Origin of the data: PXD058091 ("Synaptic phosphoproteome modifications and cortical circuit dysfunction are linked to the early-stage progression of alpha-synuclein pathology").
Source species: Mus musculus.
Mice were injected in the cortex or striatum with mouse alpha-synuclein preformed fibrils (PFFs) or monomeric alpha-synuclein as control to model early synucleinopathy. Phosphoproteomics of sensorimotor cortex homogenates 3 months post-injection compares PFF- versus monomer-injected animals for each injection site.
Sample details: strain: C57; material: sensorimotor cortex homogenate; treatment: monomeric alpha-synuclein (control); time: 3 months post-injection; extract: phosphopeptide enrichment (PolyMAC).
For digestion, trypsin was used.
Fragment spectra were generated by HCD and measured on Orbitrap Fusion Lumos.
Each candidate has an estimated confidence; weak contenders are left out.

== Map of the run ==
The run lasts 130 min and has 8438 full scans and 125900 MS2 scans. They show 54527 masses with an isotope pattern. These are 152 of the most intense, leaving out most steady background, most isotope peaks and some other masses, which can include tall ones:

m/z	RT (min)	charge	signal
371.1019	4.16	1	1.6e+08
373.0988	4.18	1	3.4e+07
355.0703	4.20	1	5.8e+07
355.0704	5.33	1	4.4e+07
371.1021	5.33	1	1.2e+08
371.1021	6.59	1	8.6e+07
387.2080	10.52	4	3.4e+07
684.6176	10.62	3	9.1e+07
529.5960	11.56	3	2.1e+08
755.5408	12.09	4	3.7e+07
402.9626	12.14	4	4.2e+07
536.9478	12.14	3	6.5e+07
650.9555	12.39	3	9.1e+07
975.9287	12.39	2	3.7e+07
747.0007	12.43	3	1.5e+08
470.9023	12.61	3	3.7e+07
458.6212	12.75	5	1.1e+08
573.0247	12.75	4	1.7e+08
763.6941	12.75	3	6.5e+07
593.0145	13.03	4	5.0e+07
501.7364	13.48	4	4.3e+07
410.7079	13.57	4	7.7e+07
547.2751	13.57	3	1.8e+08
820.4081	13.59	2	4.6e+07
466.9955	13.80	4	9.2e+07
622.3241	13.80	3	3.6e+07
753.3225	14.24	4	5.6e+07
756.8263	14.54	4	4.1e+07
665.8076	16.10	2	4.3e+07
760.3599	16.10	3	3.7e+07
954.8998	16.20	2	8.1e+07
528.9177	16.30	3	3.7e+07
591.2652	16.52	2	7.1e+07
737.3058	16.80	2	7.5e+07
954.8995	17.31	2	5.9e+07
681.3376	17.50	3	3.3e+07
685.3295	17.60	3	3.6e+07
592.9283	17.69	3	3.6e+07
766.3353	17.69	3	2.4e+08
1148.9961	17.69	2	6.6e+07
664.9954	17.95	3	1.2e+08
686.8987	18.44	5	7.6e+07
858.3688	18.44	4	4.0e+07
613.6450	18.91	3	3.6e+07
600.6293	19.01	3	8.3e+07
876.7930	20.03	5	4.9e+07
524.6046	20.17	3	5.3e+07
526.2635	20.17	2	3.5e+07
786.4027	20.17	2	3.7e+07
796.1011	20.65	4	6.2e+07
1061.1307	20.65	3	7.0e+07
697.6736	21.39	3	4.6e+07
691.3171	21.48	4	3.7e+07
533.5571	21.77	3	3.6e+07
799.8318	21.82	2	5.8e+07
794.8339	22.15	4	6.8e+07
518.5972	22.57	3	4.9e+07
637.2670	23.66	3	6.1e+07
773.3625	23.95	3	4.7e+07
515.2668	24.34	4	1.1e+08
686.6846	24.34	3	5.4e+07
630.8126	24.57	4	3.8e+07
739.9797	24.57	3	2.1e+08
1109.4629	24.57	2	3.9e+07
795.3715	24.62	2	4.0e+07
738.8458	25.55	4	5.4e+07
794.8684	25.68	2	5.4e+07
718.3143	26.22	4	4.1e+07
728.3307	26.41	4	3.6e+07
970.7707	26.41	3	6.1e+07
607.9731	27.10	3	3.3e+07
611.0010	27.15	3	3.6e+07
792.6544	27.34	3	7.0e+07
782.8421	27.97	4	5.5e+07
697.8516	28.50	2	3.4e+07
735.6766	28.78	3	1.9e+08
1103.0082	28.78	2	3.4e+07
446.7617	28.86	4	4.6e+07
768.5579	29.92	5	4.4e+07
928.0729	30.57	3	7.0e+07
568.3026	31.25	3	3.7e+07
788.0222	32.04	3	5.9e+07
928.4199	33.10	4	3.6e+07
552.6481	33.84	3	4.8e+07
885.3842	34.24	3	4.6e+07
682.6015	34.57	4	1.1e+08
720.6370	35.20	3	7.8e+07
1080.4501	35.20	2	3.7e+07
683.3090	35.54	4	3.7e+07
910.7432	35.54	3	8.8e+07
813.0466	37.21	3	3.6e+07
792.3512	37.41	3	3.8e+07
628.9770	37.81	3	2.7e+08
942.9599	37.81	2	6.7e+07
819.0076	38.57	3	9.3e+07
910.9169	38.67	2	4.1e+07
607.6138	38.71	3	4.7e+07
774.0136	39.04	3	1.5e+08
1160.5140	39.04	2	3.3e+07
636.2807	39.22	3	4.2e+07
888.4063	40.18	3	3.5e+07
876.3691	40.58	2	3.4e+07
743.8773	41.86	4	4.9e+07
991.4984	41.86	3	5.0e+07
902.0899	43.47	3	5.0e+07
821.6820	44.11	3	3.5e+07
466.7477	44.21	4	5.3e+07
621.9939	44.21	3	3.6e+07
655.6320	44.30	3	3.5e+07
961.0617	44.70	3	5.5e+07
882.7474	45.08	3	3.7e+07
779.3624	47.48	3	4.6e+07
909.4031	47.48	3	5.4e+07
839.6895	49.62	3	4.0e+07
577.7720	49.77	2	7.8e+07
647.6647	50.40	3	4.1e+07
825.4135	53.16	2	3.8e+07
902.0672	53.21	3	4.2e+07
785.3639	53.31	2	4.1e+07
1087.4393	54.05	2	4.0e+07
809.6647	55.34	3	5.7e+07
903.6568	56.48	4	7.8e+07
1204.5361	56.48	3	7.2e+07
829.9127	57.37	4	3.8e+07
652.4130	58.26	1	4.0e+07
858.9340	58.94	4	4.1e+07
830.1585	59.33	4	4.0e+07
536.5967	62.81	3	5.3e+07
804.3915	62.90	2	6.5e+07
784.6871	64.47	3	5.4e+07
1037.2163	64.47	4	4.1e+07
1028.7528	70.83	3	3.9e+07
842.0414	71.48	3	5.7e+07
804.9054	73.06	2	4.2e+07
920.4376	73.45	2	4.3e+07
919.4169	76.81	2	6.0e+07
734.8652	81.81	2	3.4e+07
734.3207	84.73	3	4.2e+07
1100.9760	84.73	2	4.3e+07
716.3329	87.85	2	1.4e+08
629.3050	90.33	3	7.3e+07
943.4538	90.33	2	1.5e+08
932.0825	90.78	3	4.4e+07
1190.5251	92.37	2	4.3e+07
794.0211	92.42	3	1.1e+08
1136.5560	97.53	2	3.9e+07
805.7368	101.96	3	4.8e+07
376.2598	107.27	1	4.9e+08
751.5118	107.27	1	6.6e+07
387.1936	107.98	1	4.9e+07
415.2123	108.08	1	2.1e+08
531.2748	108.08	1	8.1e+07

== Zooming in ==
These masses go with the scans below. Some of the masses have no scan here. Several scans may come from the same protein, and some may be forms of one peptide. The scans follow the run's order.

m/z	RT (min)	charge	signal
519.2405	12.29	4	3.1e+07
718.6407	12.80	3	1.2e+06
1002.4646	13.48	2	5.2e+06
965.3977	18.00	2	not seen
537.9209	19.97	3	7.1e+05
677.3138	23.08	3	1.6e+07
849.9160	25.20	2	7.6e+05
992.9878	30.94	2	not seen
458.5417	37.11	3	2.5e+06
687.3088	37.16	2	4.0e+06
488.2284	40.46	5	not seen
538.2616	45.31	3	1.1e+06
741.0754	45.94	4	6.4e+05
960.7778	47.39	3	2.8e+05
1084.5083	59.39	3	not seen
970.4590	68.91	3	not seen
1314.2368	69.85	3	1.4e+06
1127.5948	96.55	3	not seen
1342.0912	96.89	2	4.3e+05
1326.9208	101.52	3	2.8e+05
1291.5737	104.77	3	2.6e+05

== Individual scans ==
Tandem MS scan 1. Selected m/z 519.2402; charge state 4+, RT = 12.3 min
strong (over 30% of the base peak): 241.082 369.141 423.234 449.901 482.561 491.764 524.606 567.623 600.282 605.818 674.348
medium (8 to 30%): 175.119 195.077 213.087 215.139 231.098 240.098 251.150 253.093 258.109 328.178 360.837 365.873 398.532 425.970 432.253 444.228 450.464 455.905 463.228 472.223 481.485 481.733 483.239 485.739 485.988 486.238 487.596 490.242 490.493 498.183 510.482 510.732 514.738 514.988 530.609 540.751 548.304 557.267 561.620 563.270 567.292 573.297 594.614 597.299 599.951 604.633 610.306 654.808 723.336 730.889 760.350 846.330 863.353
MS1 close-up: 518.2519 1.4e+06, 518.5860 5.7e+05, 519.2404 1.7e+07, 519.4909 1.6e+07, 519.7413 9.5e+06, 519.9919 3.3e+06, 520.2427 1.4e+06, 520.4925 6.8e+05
Peptide: EEQELHDIHSTRS(ph)KER
Confidence: 45%
Could also be: EEQELHDIHS(ph)TRSKER, 30%; EEQELHDIHST(ph)RSKER, 20%
Same sequence; the site is what is uncertain.
Protein: Neuronal membrane glycoprotein M6-a (Gpm6a, P35802)
Assignments (best match):
y10-H3PO4^2 605.818
y11^3 482.561
b2-H2O 241.082
y8-H3PO4^2 491.764
y7-H3PO4^2 423.234
b3-H2O 369.141
y11-H3PO4^2 674.348
y9-H3PO4^2 548.304
y10^2 654.808
y7^2 472.223
y9^3 398.532
parent-H2O^4 514.738
y8^3 360.837
y1 175.119
y9^2 597.299
EQ internal 258.109
a2 231.098
b7-H2O 863.353
parent-NH3^4 514.988
y12-H3PO4^2 730.889
LH internal 251.150
y8^2 540.751
y13^3 563.270
HD internal 253.093
EQ-H2O internal 240.098
y3 432.253
y11^2 723.336
b4-H2O 498.183

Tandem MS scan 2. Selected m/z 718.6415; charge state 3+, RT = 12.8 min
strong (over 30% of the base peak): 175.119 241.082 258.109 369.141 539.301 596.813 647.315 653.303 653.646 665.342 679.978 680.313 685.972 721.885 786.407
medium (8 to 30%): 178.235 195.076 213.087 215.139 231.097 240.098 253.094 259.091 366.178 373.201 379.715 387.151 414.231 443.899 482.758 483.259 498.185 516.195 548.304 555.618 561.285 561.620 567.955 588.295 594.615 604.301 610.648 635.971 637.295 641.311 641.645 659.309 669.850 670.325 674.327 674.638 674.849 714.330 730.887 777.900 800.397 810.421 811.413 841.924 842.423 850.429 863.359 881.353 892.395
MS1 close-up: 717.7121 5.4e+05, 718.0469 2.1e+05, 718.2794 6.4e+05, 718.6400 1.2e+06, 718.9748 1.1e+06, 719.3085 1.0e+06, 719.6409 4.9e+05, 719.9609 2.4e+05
Peptide: EEQELHDIHS(ph)TRS(ph)KER
Confidence: 50%
Could also be: EEQELHDIHS(ph)T(ph)RSKER, 25%; EEQELHDIHST(ph)RS(ph)KER, 10%
Same sequence; the site is what is uncertain.
Protein: Neuronal membrane glycoprotein M6-a (Gpm6a, P35802)
Assignments (best match):
y1 175.119
parent-H3PO4^3 685.972
b2-H2O 241.082
b3-H2O 369.141
a2 231.097
y11-H3PO4^2 714.330
b4-H2O 498.185
y9-H3PO4^2 588.295
LHD internal 366.178
b7-H2O 863.359
b4 516.195
b2 259.091
y6-H3PO4^2 379.715
b7 881.353
b3 387.151

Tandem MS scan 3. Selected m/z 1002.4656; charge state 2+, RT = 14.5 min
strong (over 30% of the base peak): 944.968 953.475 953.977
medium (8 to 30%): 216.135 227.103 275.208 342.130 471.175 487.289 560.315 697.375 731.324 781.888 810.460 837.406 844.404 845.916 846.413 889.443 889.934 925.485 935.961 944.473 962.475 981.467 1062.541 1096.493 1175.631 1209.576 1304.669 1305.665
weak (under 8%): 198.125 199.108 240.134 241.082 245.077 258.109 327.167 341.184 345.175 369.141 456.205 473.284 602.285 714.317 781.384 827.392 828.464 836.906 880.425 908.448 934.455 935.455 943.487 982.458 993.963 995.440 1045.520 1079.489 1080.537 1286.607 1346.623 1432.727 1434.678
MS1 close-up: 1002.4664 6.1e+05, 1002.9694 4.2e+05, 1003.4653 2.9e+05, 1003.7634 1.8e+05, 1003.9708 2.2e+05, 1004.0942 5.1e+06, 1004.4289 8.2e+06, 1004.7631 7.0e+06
Peptide: SKEEQELHDIHST(ph)RSK
Confidence: 70%
Could also be: SKEEQELHDIHS(ph)TRSK, 20%; SKEEQELHDIHSTRS(ph)K, 5%
Same sequence; the site is what is uncertain.
Protein: Neuronal membrane glycoprotein M6-a (Gpm6a, P35802)
Assignments (best match):
parent-H3PO4^2 13C 953.977
parent-H3PO4^2 953.475
y7-H3PO4 810.460
y6-H3PO4 697.375
y9-H3PO4 1062.541
b9 1096.493
y8-H3PO4 925.485
y5-H3PO4 560.315
y14-H3PO4^2 13C 846.413
y10-H3PO4 1175.631
b7 844.404
b2 216.135
y14-H3PO4^2 845.916
b8 981.467
b14-H3PO4^2 13C 837.406
b10 1209.576
y11-H3PO4 13C 1305.665
y13-H3PO4^2 13C 781.888
y11-H3PO4 1304.669
b6 731.324
b3 345.175
y12-H3PO4 1432.727
b3-H2O 327.167
b2-NH3 199.108
b2-H2O 198.125
b11 1346.623
b7-NH3 827.392
b14-H3PO4^2 836.906
b5 602.285
y4-H3PO4 473.284
y7 908.448
y13-H3PO4^2 781.384
parent-NH3^2 993.963
b4-H2O 456.205
b15-H3PO4^2 880.425
EQ internal 258.109

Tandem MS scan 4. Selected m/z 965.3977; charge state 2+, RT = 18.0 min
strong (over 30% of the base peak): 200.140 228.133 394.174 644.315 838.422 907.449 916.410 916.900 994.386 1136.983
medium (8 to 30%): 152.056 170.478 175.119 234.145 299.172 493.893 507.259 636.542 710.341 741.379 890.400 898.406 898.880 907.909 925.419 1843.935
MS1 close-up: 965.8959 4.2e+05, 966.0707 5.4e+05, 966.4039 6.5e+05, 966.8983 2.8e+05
Peptide: GTEDGSGSPHS(ph)PPHLC(cam)SK
Confidence: 65%
Could also be: GTEDGSGS(ph)PHSPPHLC(cam)SK, 20%
Same sequence; the site is what is uncertain.
Protein: Serine/threonine-protein kinase WNK1 (Wnk1, P83741)
Assignments (best match):
y7 838.422
y3 394.174
parent-H3PO4^2 916.410
y8-H3PO4 907.449
b11-H3PO4 994.386
y5 644.315
y4 507.259
y2 234.145

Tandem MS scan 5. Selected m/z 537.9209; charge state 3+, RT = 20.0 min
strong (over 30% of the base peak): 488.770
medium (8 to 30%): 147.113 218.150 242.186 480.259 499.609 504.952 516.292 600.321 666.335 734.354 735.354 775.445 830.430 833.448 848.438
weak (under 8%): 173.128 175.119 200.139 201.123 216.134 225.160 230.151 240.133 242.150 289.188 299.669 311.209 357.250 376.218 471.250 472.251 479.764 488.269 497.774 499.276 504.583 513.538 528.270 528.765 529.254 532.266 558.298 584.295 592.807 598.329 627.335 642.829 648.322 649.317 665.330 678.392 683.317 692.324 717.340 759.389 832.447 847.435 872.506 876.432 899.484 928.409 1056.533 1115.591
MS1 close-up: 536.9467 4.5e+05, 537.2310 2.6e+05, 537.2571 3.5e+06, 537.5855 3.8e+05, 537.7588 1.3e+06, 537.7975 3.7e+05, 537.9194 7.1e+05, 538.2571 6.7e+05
Peptide: LSEQDS(ph)PPPSHPLK
Confidence: 90%
Protein: Ubiquitin carboxyl-terminal hydrolase 20 (Usp20, Q8C6M1)
Assignments:
y1 147.113
y2-H2O 242.186
y7 775.445
b2 201.123
y6 678.392
y11-H3PO4^2 592.807
a2 173.128
y3 357.250
y8 872.506

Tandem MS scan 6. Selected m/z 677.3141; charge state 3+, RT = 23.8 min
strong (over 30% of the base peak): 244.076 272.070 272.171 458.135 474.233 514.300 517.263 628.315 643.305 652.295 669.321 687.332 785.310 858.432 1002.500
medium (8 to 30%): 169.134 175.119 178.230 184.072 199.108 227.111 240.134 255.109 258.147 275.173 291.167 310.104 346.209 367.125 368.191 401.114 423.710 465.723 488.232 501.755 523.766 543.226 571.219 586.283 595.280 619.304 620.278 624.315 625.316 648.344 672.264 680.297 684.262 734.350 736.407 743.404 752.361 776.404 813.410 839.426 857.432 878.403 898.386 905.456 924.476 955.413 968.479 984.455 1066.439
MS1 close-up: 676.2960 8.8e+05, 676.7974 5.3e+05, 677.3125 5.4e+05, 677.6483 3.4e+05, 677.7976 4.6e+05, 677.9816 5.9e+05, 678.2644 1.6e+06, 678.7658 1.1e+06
Peptide: TPGPPSSQGS(ph)PVDTQPAAQK
Confidence: 80%
Protein: Synaptojanin-1 (Synj1, Q8CHC4), if the peptide is right
Assignments:
y5 514.300
y8 858.432
b10-H3PO4 878.403
y7 743.404
y3 346.209
b8 752.361
b2 199.108
y2 275.173
y2-NH3 258.147
b8-H2O 734.350

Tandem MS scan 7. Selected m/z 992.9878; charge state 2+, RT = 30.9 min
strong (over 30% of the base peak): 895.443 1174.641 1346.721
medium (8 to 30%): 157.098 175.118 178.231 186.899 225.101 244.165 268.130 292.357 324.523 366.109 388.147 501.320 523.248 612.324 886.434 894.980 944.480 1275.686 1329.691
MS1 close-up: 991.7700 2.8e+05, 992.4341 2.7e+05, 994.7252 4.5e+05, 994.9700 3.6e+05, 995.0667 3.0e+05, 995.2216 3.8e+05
Peptide: S(ph)PTSSVATPSSTISTPTKR
Confidence: 55%
Could also be: SPT(ph)SSVATPSSTISTPTKR, 15%; SPTS(ph)SVATPSSTISTPTKR, 15%
Same sequence; the site is what is uncertain.
Protein: Connector enhancer of kinase suppressor of ras 2 (Cnksr2, Q80YA9)
Assignments (best match):
y11 1174.641
y13 1346.721
y12 1275.686
y1 175.118
b3-H3PO4 268.130
y13-NH3 1329.691
y4 501.320
b3 366.109

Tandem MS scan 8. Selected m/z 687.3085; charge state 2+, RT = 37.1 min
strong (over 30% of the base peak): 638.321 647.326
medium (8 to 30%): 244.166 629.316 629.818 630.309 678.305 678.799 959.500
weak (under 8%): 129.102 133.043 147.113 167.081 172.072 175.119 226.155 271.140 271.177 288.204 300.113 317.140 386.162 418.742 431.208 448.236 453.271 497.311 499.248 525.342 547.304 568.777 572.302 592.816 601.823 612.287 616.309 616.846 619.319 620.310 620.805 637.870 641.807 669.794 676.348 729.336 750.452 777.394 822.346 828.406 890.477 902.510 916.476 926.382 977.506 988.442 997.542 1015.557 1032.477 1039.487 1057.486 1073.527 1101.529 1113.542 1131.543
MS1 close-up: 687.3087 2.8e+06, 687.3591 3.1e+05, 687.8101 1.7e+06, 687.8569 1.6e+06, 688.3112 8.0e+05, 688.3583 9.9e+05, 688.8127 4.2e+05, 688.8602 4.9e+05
Peptide: C(cam)RS(ph)LTEVC(cam)LR
Confidence: 99%
Protein: Proline-rich transmembrane protein 3 (Prrt3, Q6PE13)
Assignments:
parent-H3PO4^2 638.321
parent-NH3^2 678.799
parent-H2O^2 678.305
y8-H3PO4 959.500
y1 175.119
y7 890.477
y6 777.394
y4 547.304
b2-NH3 300.113
b2 317.140
y5 676.348
b3-H3PO4 386.162
y3 448.236
b6-H3PO4 729.336
a1 133.043
y3-NH3 431.208
b7-H3PO4 828.406
b4-H3PO4 499.248
y2 288.204
b7 926.382
y2-NH3 271.177
y8 1057.486
b9-H3PO4 1101.529
b8-H3PO4 988.442

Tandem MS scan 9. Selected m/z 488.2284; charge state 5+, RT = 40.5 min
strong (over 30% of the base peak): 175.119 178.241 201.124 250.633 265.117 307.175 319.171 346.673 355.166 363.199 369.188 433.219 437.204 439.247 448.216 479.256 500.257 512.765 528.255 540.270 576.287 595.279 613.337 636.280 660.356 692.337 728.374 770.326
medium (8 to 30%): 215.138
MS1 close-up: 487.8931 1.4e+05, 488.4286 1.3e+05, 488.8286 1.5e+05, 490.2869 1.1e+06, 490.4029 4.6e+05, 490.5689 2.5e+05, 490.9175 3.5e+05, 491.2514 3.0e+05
Peptide: YEDIKS(ph)KEEQELHDIHSTR
Confidence: 65%
Could also be: Y(ph)EDIKSKEEQELHDIHSTR, 25%
Same sequence; the site is what is uncertain.
Protein: Neuronal membrane glycoprotein M6-a (Gpm6a, P35802)
Assignments (best match):
y3 363.199
y4 500.257
a2 265.117
y4^2 250.633
y5^2 307.175
y7^2 433.219
y5 613.337
y1 175.119
y6 728.374

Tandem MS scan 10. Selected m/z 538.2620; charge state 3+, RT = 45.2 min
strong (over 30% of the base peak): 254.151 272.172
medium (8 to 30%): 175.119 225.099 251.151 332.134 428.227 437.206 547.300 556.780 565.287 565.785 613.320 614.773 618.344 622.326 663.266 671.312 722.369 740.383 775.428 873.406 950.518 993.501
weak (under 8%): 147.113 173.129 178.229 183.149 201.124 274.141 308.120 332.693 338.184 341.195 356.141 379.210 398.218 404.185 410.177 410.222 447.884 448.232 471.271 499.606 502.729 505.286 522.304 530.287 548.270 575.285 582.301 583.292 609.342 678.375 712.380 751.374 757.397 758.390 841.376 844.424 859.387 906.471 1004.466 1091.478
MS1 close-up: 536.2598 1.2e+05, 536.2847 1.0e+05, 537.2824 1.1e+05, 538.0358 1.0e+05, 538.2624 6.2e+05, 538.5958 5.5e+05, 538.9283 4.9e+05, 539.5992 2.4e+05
Peptide: ASLLHSMPLHSS(ph)PR
Confidence: 98%
Protein: CLIP-associating protein 2 (Clasp2, Q8BRT1)
Assignments:
y2 272.172
b3-H2O 254.151
y10^2 614.773
y4-H3PO4 428.227
y7-H3PO4 775.428
y10-H3PO4^2 565.785
b7 740.383
y5-H3PO4 565.287
y1 175.119
y7 873.406
y5 663.266
HS internal 225.099
b7-H2O 722.369
y7^2 437.206
y5^2 332.134
b12-H3PO4^2 622.326
b9 950.518
y9-H3PO4 993.501
LH internal 251.151
b12^2 671.312
SL-CO internal 173.129
HSM internal 356.141
y6-H3PO4 678.375
b5 522.304
y9 1091.478
SL internal 201.124
y8-H3PO4 906.471
b8-H2O^2 410.222
LHS internal 338.184
y3-H3PO4 341.195
b6 609.342
y8^2 502.729

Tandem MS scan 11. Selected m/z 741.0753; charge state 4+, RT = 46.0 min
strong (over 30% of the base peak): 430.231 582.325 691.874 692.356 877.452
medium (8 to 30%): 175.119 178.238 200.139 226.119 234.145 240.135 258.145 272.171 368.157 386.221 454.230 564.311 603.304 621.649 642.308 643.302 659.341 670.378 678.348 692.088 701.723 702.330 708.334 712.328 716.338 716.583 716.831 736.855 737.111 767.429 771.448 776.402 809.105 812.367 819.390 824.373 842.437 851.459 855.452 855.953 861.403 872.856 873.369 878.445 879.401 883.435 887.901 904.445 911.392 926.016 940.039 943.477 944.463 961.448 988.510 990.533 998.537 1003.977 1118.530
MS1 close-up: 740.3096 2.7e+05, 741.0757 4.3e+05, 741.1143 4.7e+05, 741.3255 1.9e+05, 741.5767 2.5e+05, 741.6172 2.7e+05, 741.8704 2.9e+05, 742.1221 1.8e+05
Peptide: KESLS(ph)ESRDLDGS(ph)YDQLTGHPPGPSK with an M+1 precursor
Confidence: 20%
Could also be: KESLSES(ph)RDLDGS(ph)YDQLTGHPPGPSK with an M+1 precursor, 20%; KES(ph)LSESRDLDGS(ph)YDQLTGHPPGPSK with an M+1 precursor, 15%; KESLS(ph)ES(ph)RDLDGSYDQLTGHPPGPSK with an M+1 precursor, 5%
Same sequence; the site is what is uncertain.
Protein: Kv channel-interacting protein 2 (Kcnip2, Q3YAB3), if the peptide is right
Assignments (best match):
y6 582.325
y9 877.452
y8 776.402
b15-H3PO4^2 872.856
b2-H2O 240.135
b2 258.145
y10 990.533
y2 234.145
y6-H2O 564.311

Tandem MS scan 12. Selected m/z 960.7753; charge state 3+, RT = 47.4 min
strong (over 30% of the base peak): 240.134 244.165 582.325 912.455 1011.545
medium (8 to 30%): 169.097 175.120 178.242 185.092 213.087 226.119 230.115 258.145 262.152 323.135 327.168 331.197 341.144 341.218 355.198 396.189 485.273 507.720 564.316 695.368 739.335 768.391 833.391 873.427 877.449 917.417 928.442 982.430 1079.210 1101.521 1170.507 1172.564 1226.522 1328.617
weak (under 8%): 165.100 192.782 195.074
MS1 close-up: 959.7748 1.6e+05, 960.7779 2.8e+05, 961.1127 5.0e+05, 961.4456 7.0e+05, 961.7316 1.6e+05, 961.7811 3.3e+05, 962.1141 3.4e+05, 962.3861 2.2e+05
Peptide: KES(ph)LSESRDLDGSYDQLTGHPPGPSK
Confidence: 15%
Could also be: KESLSESRDLDGSY(ph)DQLTGHPPGPSK, 15%; KESLS(ph)ESRDLDGSYDQLTGHPPGPSK, 10%; KESLSESRDLDGS(ph)YDQLTGHPPGPSK, 10%
Same sequence; the site is what is uncertain.
Protein: Kv channel-interacting protein 2 (Kcnip2, Q3YAB3), if the peptide is right
Assignments (best match):
y6 582.325
b2-H2O 240.134
y5 485.273
y9 877.449
b2 258.145
b3-H3PO4 327.168
y6-H2O 564.316
y3 331.197

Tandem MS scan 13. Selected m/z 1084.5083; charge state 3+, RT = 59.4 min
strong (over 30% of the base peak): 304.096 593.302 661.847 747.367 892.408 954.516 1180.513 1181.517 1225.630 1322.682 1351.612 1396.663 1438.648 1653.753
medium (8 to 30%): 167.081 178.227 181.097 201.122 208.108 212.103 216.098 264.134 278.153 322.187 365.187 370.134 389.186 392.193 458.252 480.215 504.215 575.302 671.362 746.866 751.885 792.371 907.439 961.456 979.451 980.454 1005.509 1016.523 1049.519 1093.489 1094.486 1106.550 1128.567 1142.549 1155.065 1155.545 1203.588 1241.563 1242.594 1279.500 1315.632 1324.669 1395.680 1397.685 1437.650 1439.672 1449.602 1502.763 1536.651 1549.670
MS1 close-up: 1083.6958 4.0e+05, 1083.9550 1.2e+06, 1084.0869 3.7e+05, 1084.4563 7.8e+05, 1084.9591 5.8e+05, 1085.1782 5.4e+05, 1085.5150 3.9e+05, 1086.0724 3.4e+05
Peptide: GTPVHTPKES(ph)PAGTPNPT(ph)PPSSPSVGGVPWR
Confidence: 45%
Could also be: GTPVHTPKESPAGT(ph)PNPT(ph)PPSSPSVGGVPWR, 20%; GTPVHTPKES(ph)PAGT(ph)PNPTPPSSPSVGGVPWR, 15%
Same sequence; the site is what is uncertain.
Protein: Serine/threonine-protein kinase BRSK2 (Brsk2, Q69Z98), if the peptide is right
Assignments (best match):
y13 1322.682
y13^2 661.847
y12 1225.630
y9 954.516
b6 593.302
y15-H3PO4 1502.763
b29-NH3^2 1437.650
y3 458.252
y11 1128.567
b10-H3PO4 1016.523
y15-H3PO4^2 751.885
y6 671.362
y15-NH3^2 792.371

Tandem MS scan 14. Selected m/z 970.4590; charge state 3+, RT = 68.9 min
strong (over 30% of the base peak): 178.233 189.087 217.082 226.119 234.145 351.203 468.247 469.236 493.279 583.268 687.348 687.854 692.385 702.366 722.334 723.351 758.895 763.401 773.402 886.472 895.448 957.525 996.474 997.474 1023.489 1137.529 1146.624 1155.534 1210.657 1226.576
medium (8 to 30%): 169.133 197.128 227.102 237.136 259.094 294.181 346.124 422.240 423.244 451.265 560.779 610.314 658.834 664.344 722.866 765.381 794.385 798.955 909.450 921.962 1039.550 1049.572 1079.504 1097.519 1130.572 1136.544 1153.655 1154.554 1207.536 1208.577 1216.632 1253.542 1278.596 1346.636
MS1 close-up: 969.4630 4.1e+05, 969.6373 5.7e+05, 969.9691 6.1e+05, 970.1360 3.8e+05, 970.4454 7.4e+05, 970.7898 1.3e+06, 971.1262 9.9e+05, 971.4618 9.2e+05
Peptide: TSLPQHVMEPPVGAAAAGTSGSS(ph)LDSFSK
Confidence: 60%
Could also be: TSLPQHVMEPPVGAAAAGTS(ph)GSSLDSFSK, 15%; TSLPQHVMEPPVGAAAAGTSGS(ph)SLDSFSK, 10%
Same sequence; the site is what is uncertain.
Protein: Proline-rich transmembrane protein 3 (Prrt3, Q6PE13)
Assignments (best match):
b9 1023.489
y2 234.145
b13^2 13C 687.854
b2 189.087
b13^2 687.348
b24-NH3^2 1155.534
PQHVME internal 722.334
b7 763.401
y10-H3PO4 13C 997.474
y4 468.247
PPVG internal 351.203
PPVGAA internal 493.279
y10-H3PO4 996.474
y5 583.268
PPV internal 294.181
y12-H3PO4 1154.554
b10^2 560.779
b12^2 658.834
b6 664.344
y7-H3PO4 765.381
b14^2 722.866
PPVGA internal 422.240
y11-H3PO4 1097.519

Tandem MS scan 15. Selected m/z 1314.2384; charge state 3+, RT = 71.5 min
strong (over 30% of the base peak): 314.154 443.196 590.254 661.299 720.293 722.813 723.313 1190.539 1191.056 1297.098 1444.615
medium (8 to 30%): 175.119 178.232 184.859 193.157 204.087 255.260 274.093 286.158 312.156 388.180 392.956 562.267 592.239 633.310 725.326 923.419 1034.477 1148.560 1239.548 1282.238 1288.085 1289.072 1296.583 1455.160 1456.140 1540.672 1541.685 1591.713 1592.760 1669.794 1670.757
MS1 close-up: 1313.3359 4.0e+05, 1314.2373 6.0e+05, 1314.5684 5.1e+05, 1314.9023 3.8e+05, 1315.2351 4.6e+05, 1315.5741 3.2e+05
Peptide: none found

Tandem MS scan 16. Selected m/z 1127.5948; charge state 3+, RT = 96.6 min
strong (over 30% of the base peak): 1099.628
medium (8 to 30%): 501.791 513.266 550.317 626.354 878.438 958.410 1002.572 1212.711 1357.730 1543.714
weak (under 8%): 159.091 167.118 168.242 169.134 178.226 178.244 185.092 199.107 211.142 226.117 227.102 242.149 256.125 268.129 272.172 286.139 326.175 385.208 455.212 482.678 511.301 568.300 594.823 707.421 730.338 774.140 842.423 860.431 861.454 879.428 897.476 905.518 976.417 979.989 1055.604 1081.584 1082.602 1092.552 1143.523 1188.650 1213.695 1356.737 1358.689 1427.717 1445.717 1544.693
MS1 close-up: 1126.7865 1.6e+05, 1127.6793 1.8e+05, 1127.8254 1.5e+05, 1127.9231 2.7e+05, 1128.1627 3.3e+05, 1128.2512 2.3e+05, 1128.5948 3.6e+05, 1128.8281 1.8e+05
Peptide: HGLS(ph)SVDSLPLDELPSTVQLLPPPTPVPAPAR
Confidence: 40%
Could also be: HGLSS(ph)VDSLPLDELPSTVQLLPPPTPVPAPAR, 40%; HGLSSVDS(ph)LPLDELPSTVQLLPPPTPVPAPAR, 10%
Same sequence; the site is what is uncertain.
Protein: Proline-rich transmembrane protein 3 (Prrt3, Q6PE13)
Assignments (best match):
y11 1099.628
y10^2 501.791
b9-H2O 958.410
y10 1002.572
y11^2 550.317
b9-H3PO4 878.438
b14 1543.714
PSTVQ internal 513.266
y12 1212.711
PSTVQL internal 626.354
PST-H2O internal 268.129
y7 707.421
y9 905.518
PSTV internal 385.208
b14-H3PO4 1445.717
PST internal 286.139
QL internal 242.149
PLDE internal 455.212
y11-NH3 1082.602
b9 976.417
y5 511.301
PS internal 185.092
PLDEL internal 568.300
PT internal 199.107
LP internal 211.142

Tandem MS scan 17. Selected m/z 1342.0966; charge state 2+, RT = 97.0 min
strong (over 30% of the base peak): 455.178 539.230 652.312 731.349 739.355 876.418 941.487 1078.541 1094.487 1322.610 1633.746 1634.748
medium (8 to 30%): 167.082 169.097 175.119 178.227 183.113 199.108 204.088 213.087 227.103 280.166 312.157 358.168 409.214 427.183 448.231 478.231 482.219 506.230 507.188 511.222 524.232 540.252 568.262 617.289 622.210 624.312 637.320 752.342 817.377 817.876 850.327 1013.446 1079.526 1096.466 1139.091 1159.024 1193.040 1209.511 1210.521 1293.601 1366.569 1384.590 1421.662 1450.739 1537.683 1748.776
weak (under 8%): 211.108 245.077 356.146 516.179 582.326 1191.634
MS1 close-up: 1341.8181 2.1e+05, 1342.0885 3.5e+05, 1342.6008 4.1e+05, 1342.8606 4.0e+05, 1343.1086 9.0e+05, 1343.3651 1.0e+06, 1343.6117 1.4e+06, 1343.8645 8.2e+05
Peptide: S(ph)LPSLEDIDPDVLDSMHSLGC(cam)FR
Confidence: 60%
Could also be: SLPS(ph)LEDIDPDVLDSMHSLGC(cam)FR, 35%
Same sequence; the site is what is uncertain.
Protein: Serine/threonine-protein kinase BRSK2 (Brsk2, Q69Z98)
Assignments (best match):
y14 13C 1634.748
y14 1633.746
y9 1094.487
y7 876.418
y6 739.355
y11 1322.610
y14^2 13C 817.876
y12 1421.662
y10 13C 1210.521
y10 1209.511
y15 1748.776
y21-H2O^2 1193.040
y14^2 817.377
y1 175.119
b3-H3PO4 280.166
b2-H3PO4 183.113
PDV internal 312.157
y3 482.219
DPDV internal 427.183

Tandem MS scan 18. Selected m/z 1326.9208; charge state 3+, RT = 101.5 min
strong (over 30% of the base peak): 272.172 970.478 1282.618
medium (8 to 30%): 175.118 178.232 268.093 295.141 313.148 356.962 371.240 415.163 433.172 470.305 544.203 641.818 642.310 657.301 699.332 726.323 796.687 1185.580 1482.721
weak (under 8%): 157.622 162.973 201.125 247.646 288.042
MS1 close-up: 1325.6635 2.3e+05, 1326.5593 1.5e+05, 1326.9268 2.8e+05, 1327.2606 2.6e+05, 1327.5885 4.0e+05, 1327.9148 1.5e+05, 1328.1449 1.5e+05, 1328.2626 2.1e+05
Peptide: (ac)-S(ph)SSFELSVQDLNDLLSDGSGC(cam)YSLPSQPC(cam)NEVVPR
Confidence: 20%
Could also be: (ac)-SSS(ph)FELSVQDLNDLLSDGSGC(cam)YSLPSQPC(cam)NEVVPR, 20%; (ac)-SSSFELS(ph)VQDLNDLLSDGSGC(cam)YSLPSQPC(cam)NEVVPR, 20%; (ac)-SS(ph)SFELSVQDLNDLLSDGSGC(cam)YSLPSQPC(cam)NEVVPR, 20%
Same sequence; the site is what is uncertain.
Protein: Dual specificity protein phosphatase 3 (Dusp3, Q9D7X3), if the peptide is right
Assignments (best match):
y11 1282.618
y8 970.478
y2 272.172
b4-H3PO4 433.172
y1 175.118
y11^2 641.818
y3 371.240
y13 1482.721
PSQ-H2O internal 295.141
y10 1185.580
PSQ internal 313.148
y4 470.305
LS internal 201.125

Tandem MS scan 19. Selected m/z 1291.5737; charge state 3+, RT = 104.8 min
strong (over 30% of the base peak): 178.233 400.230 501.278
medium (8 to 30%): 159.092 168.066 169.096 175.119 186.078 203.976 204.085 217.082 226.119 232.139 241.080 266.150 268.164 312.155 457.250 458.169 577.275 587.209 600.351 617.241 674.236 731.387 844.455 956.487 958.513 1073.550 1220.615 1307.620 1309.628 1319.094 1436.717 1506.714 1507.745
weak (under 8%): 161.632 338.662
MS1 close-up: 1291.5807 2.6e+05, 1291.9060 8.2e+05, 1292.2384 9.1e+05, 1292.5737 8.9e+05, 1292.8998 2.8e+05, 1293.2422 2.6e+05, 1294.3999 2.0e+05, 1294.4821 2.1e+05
Peptide: TDIPAC(cam)EES(ph)PTPTLEEVC(cam)AWAQSFDNLMVTPAGR
Confidence: 60%
Could also be: TDIPAC(cam)EESPT(ph)PTLEEVC(cam)AWAQSFDNLMVTPAGR, 20%
Same sequence; the site is what is uncertain.
Protein: Regulator of G-protein signaling 20 (Rgs20, Q9QZB1)
Assignments (best match):
y4 400.230
y5 501.278
y14 1506.714
y12 1307.620
y7 731.387
y6 600.351
y9 958.513
y11 1220.615
y1 175.119
PAC(cam)EE internal 587.209
y10 1073.550
y8 844.455
PA internal 169.096
PAC(cam)E internal 458.169
b2 217.082
y2 232.139
immonium W 159.092
b3-H2O 312.155
PAG internal 226.119

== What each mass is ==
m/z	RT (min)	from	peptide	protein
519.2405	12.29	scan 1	EEQELHDIHSTRS(ph)KER (site uncertain)	Gpm6a
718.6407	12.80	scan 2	EEQELHDIHS(ph)TRS(ph)KER (site uncertain)	Gpm6a
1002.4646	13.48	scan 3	SKEEQELHDIHST(ph)RSK (site uncertain)	Gpm6a
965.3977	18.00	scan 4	GTEDGSGSPHS(ph)PPHLC(cam)SK (site uncertain)	Wnk1
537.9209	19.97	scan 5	LSEQDS(ph)PPPSHPLK	Usp20
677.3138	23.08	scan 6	TPGPPSSQGS(ph)PVDTQPAAQK (uncertain)	Synj1, if the peptide is right
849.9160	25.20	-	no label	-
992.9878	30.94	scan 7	S(ph)PTSSVATPSSTISTPTKR (site uncertain)	Cnksr2
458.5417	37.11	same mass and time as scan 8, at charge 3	C(cam)RS(ph)LTEVC(cam)LR	Prrt3
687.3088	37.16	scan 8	C(cam)RS(ph)LTEVC(cam)LR	Prrt3
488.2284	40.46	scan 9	YEDIKS(ph)KEEQELHDIHSTR (site uncertain)	Gpm6a
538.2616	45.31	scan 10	ASLLHSMPLHSS(ph)PR	Clasp2
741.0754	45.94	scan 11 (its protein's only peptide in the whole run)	KESLS(ph)ESRDLDGS(ph)YDQLTGHPPGPSK with an M+1 precursor (only a guess)	Kcnip2, if the peptide is right (rests on one peptide)
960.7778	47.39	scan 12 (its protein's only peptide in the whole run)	KES(ph)LSESRDLDGSYDQLTGHPPGPSK (only a guess)	Kcnip2, if the peptide is right (rests on one peptide)
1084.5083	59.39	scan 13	GTPVHTPKES(ph)PAGTPNPT(ph)PPSSPSVGGVPWR (only a guess)	Brsk2, if the peptide is right
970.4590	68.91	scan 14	TSLPQHVMEPPVGAAAAGTSGSS(ph)LDSFSK (site uncertain)	Prrt3
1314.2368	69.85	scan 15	no label	-
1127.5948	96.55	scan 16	HGLS(ph)SVDSLPLDELPSTVQLLPPPTPVPAPAR (site uncertain)	Prrt3
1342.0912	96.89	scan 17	S(ph)LPSLEDIDPDVLDSMHSLGC(cam)FR (site uncertain)	Brsk2
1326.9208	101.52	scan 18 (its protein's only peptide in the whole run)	(ac)-S(ph)SSFELSVQDLNDLLSDGSGC(cam)YSLPSQPC(cam)NEVVPR (only a guess)	Dusp3, if the peptide is right (rests on one peptide)
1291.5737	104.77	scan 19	TDIPAC(cam)EES(ph)PTPTLEEVC(cam)AWAQSFDNLMVTPAGR (site uncertain)	Rgs20

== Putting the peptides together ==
- Scans 1, 2, 3 and 9: 3 peptides of Neuronal membrane glycoprotein M6-a (Gpm6a, P35802). These scans cover residues 251-273 of its 278 residues.
- Scans 8, 14 and 16: 3 peptides of Proline-rich transmembrane protein 3 (Prrt3, Q6PE13). These scans cover residues 863-901 and 913-944 of its 971 residues.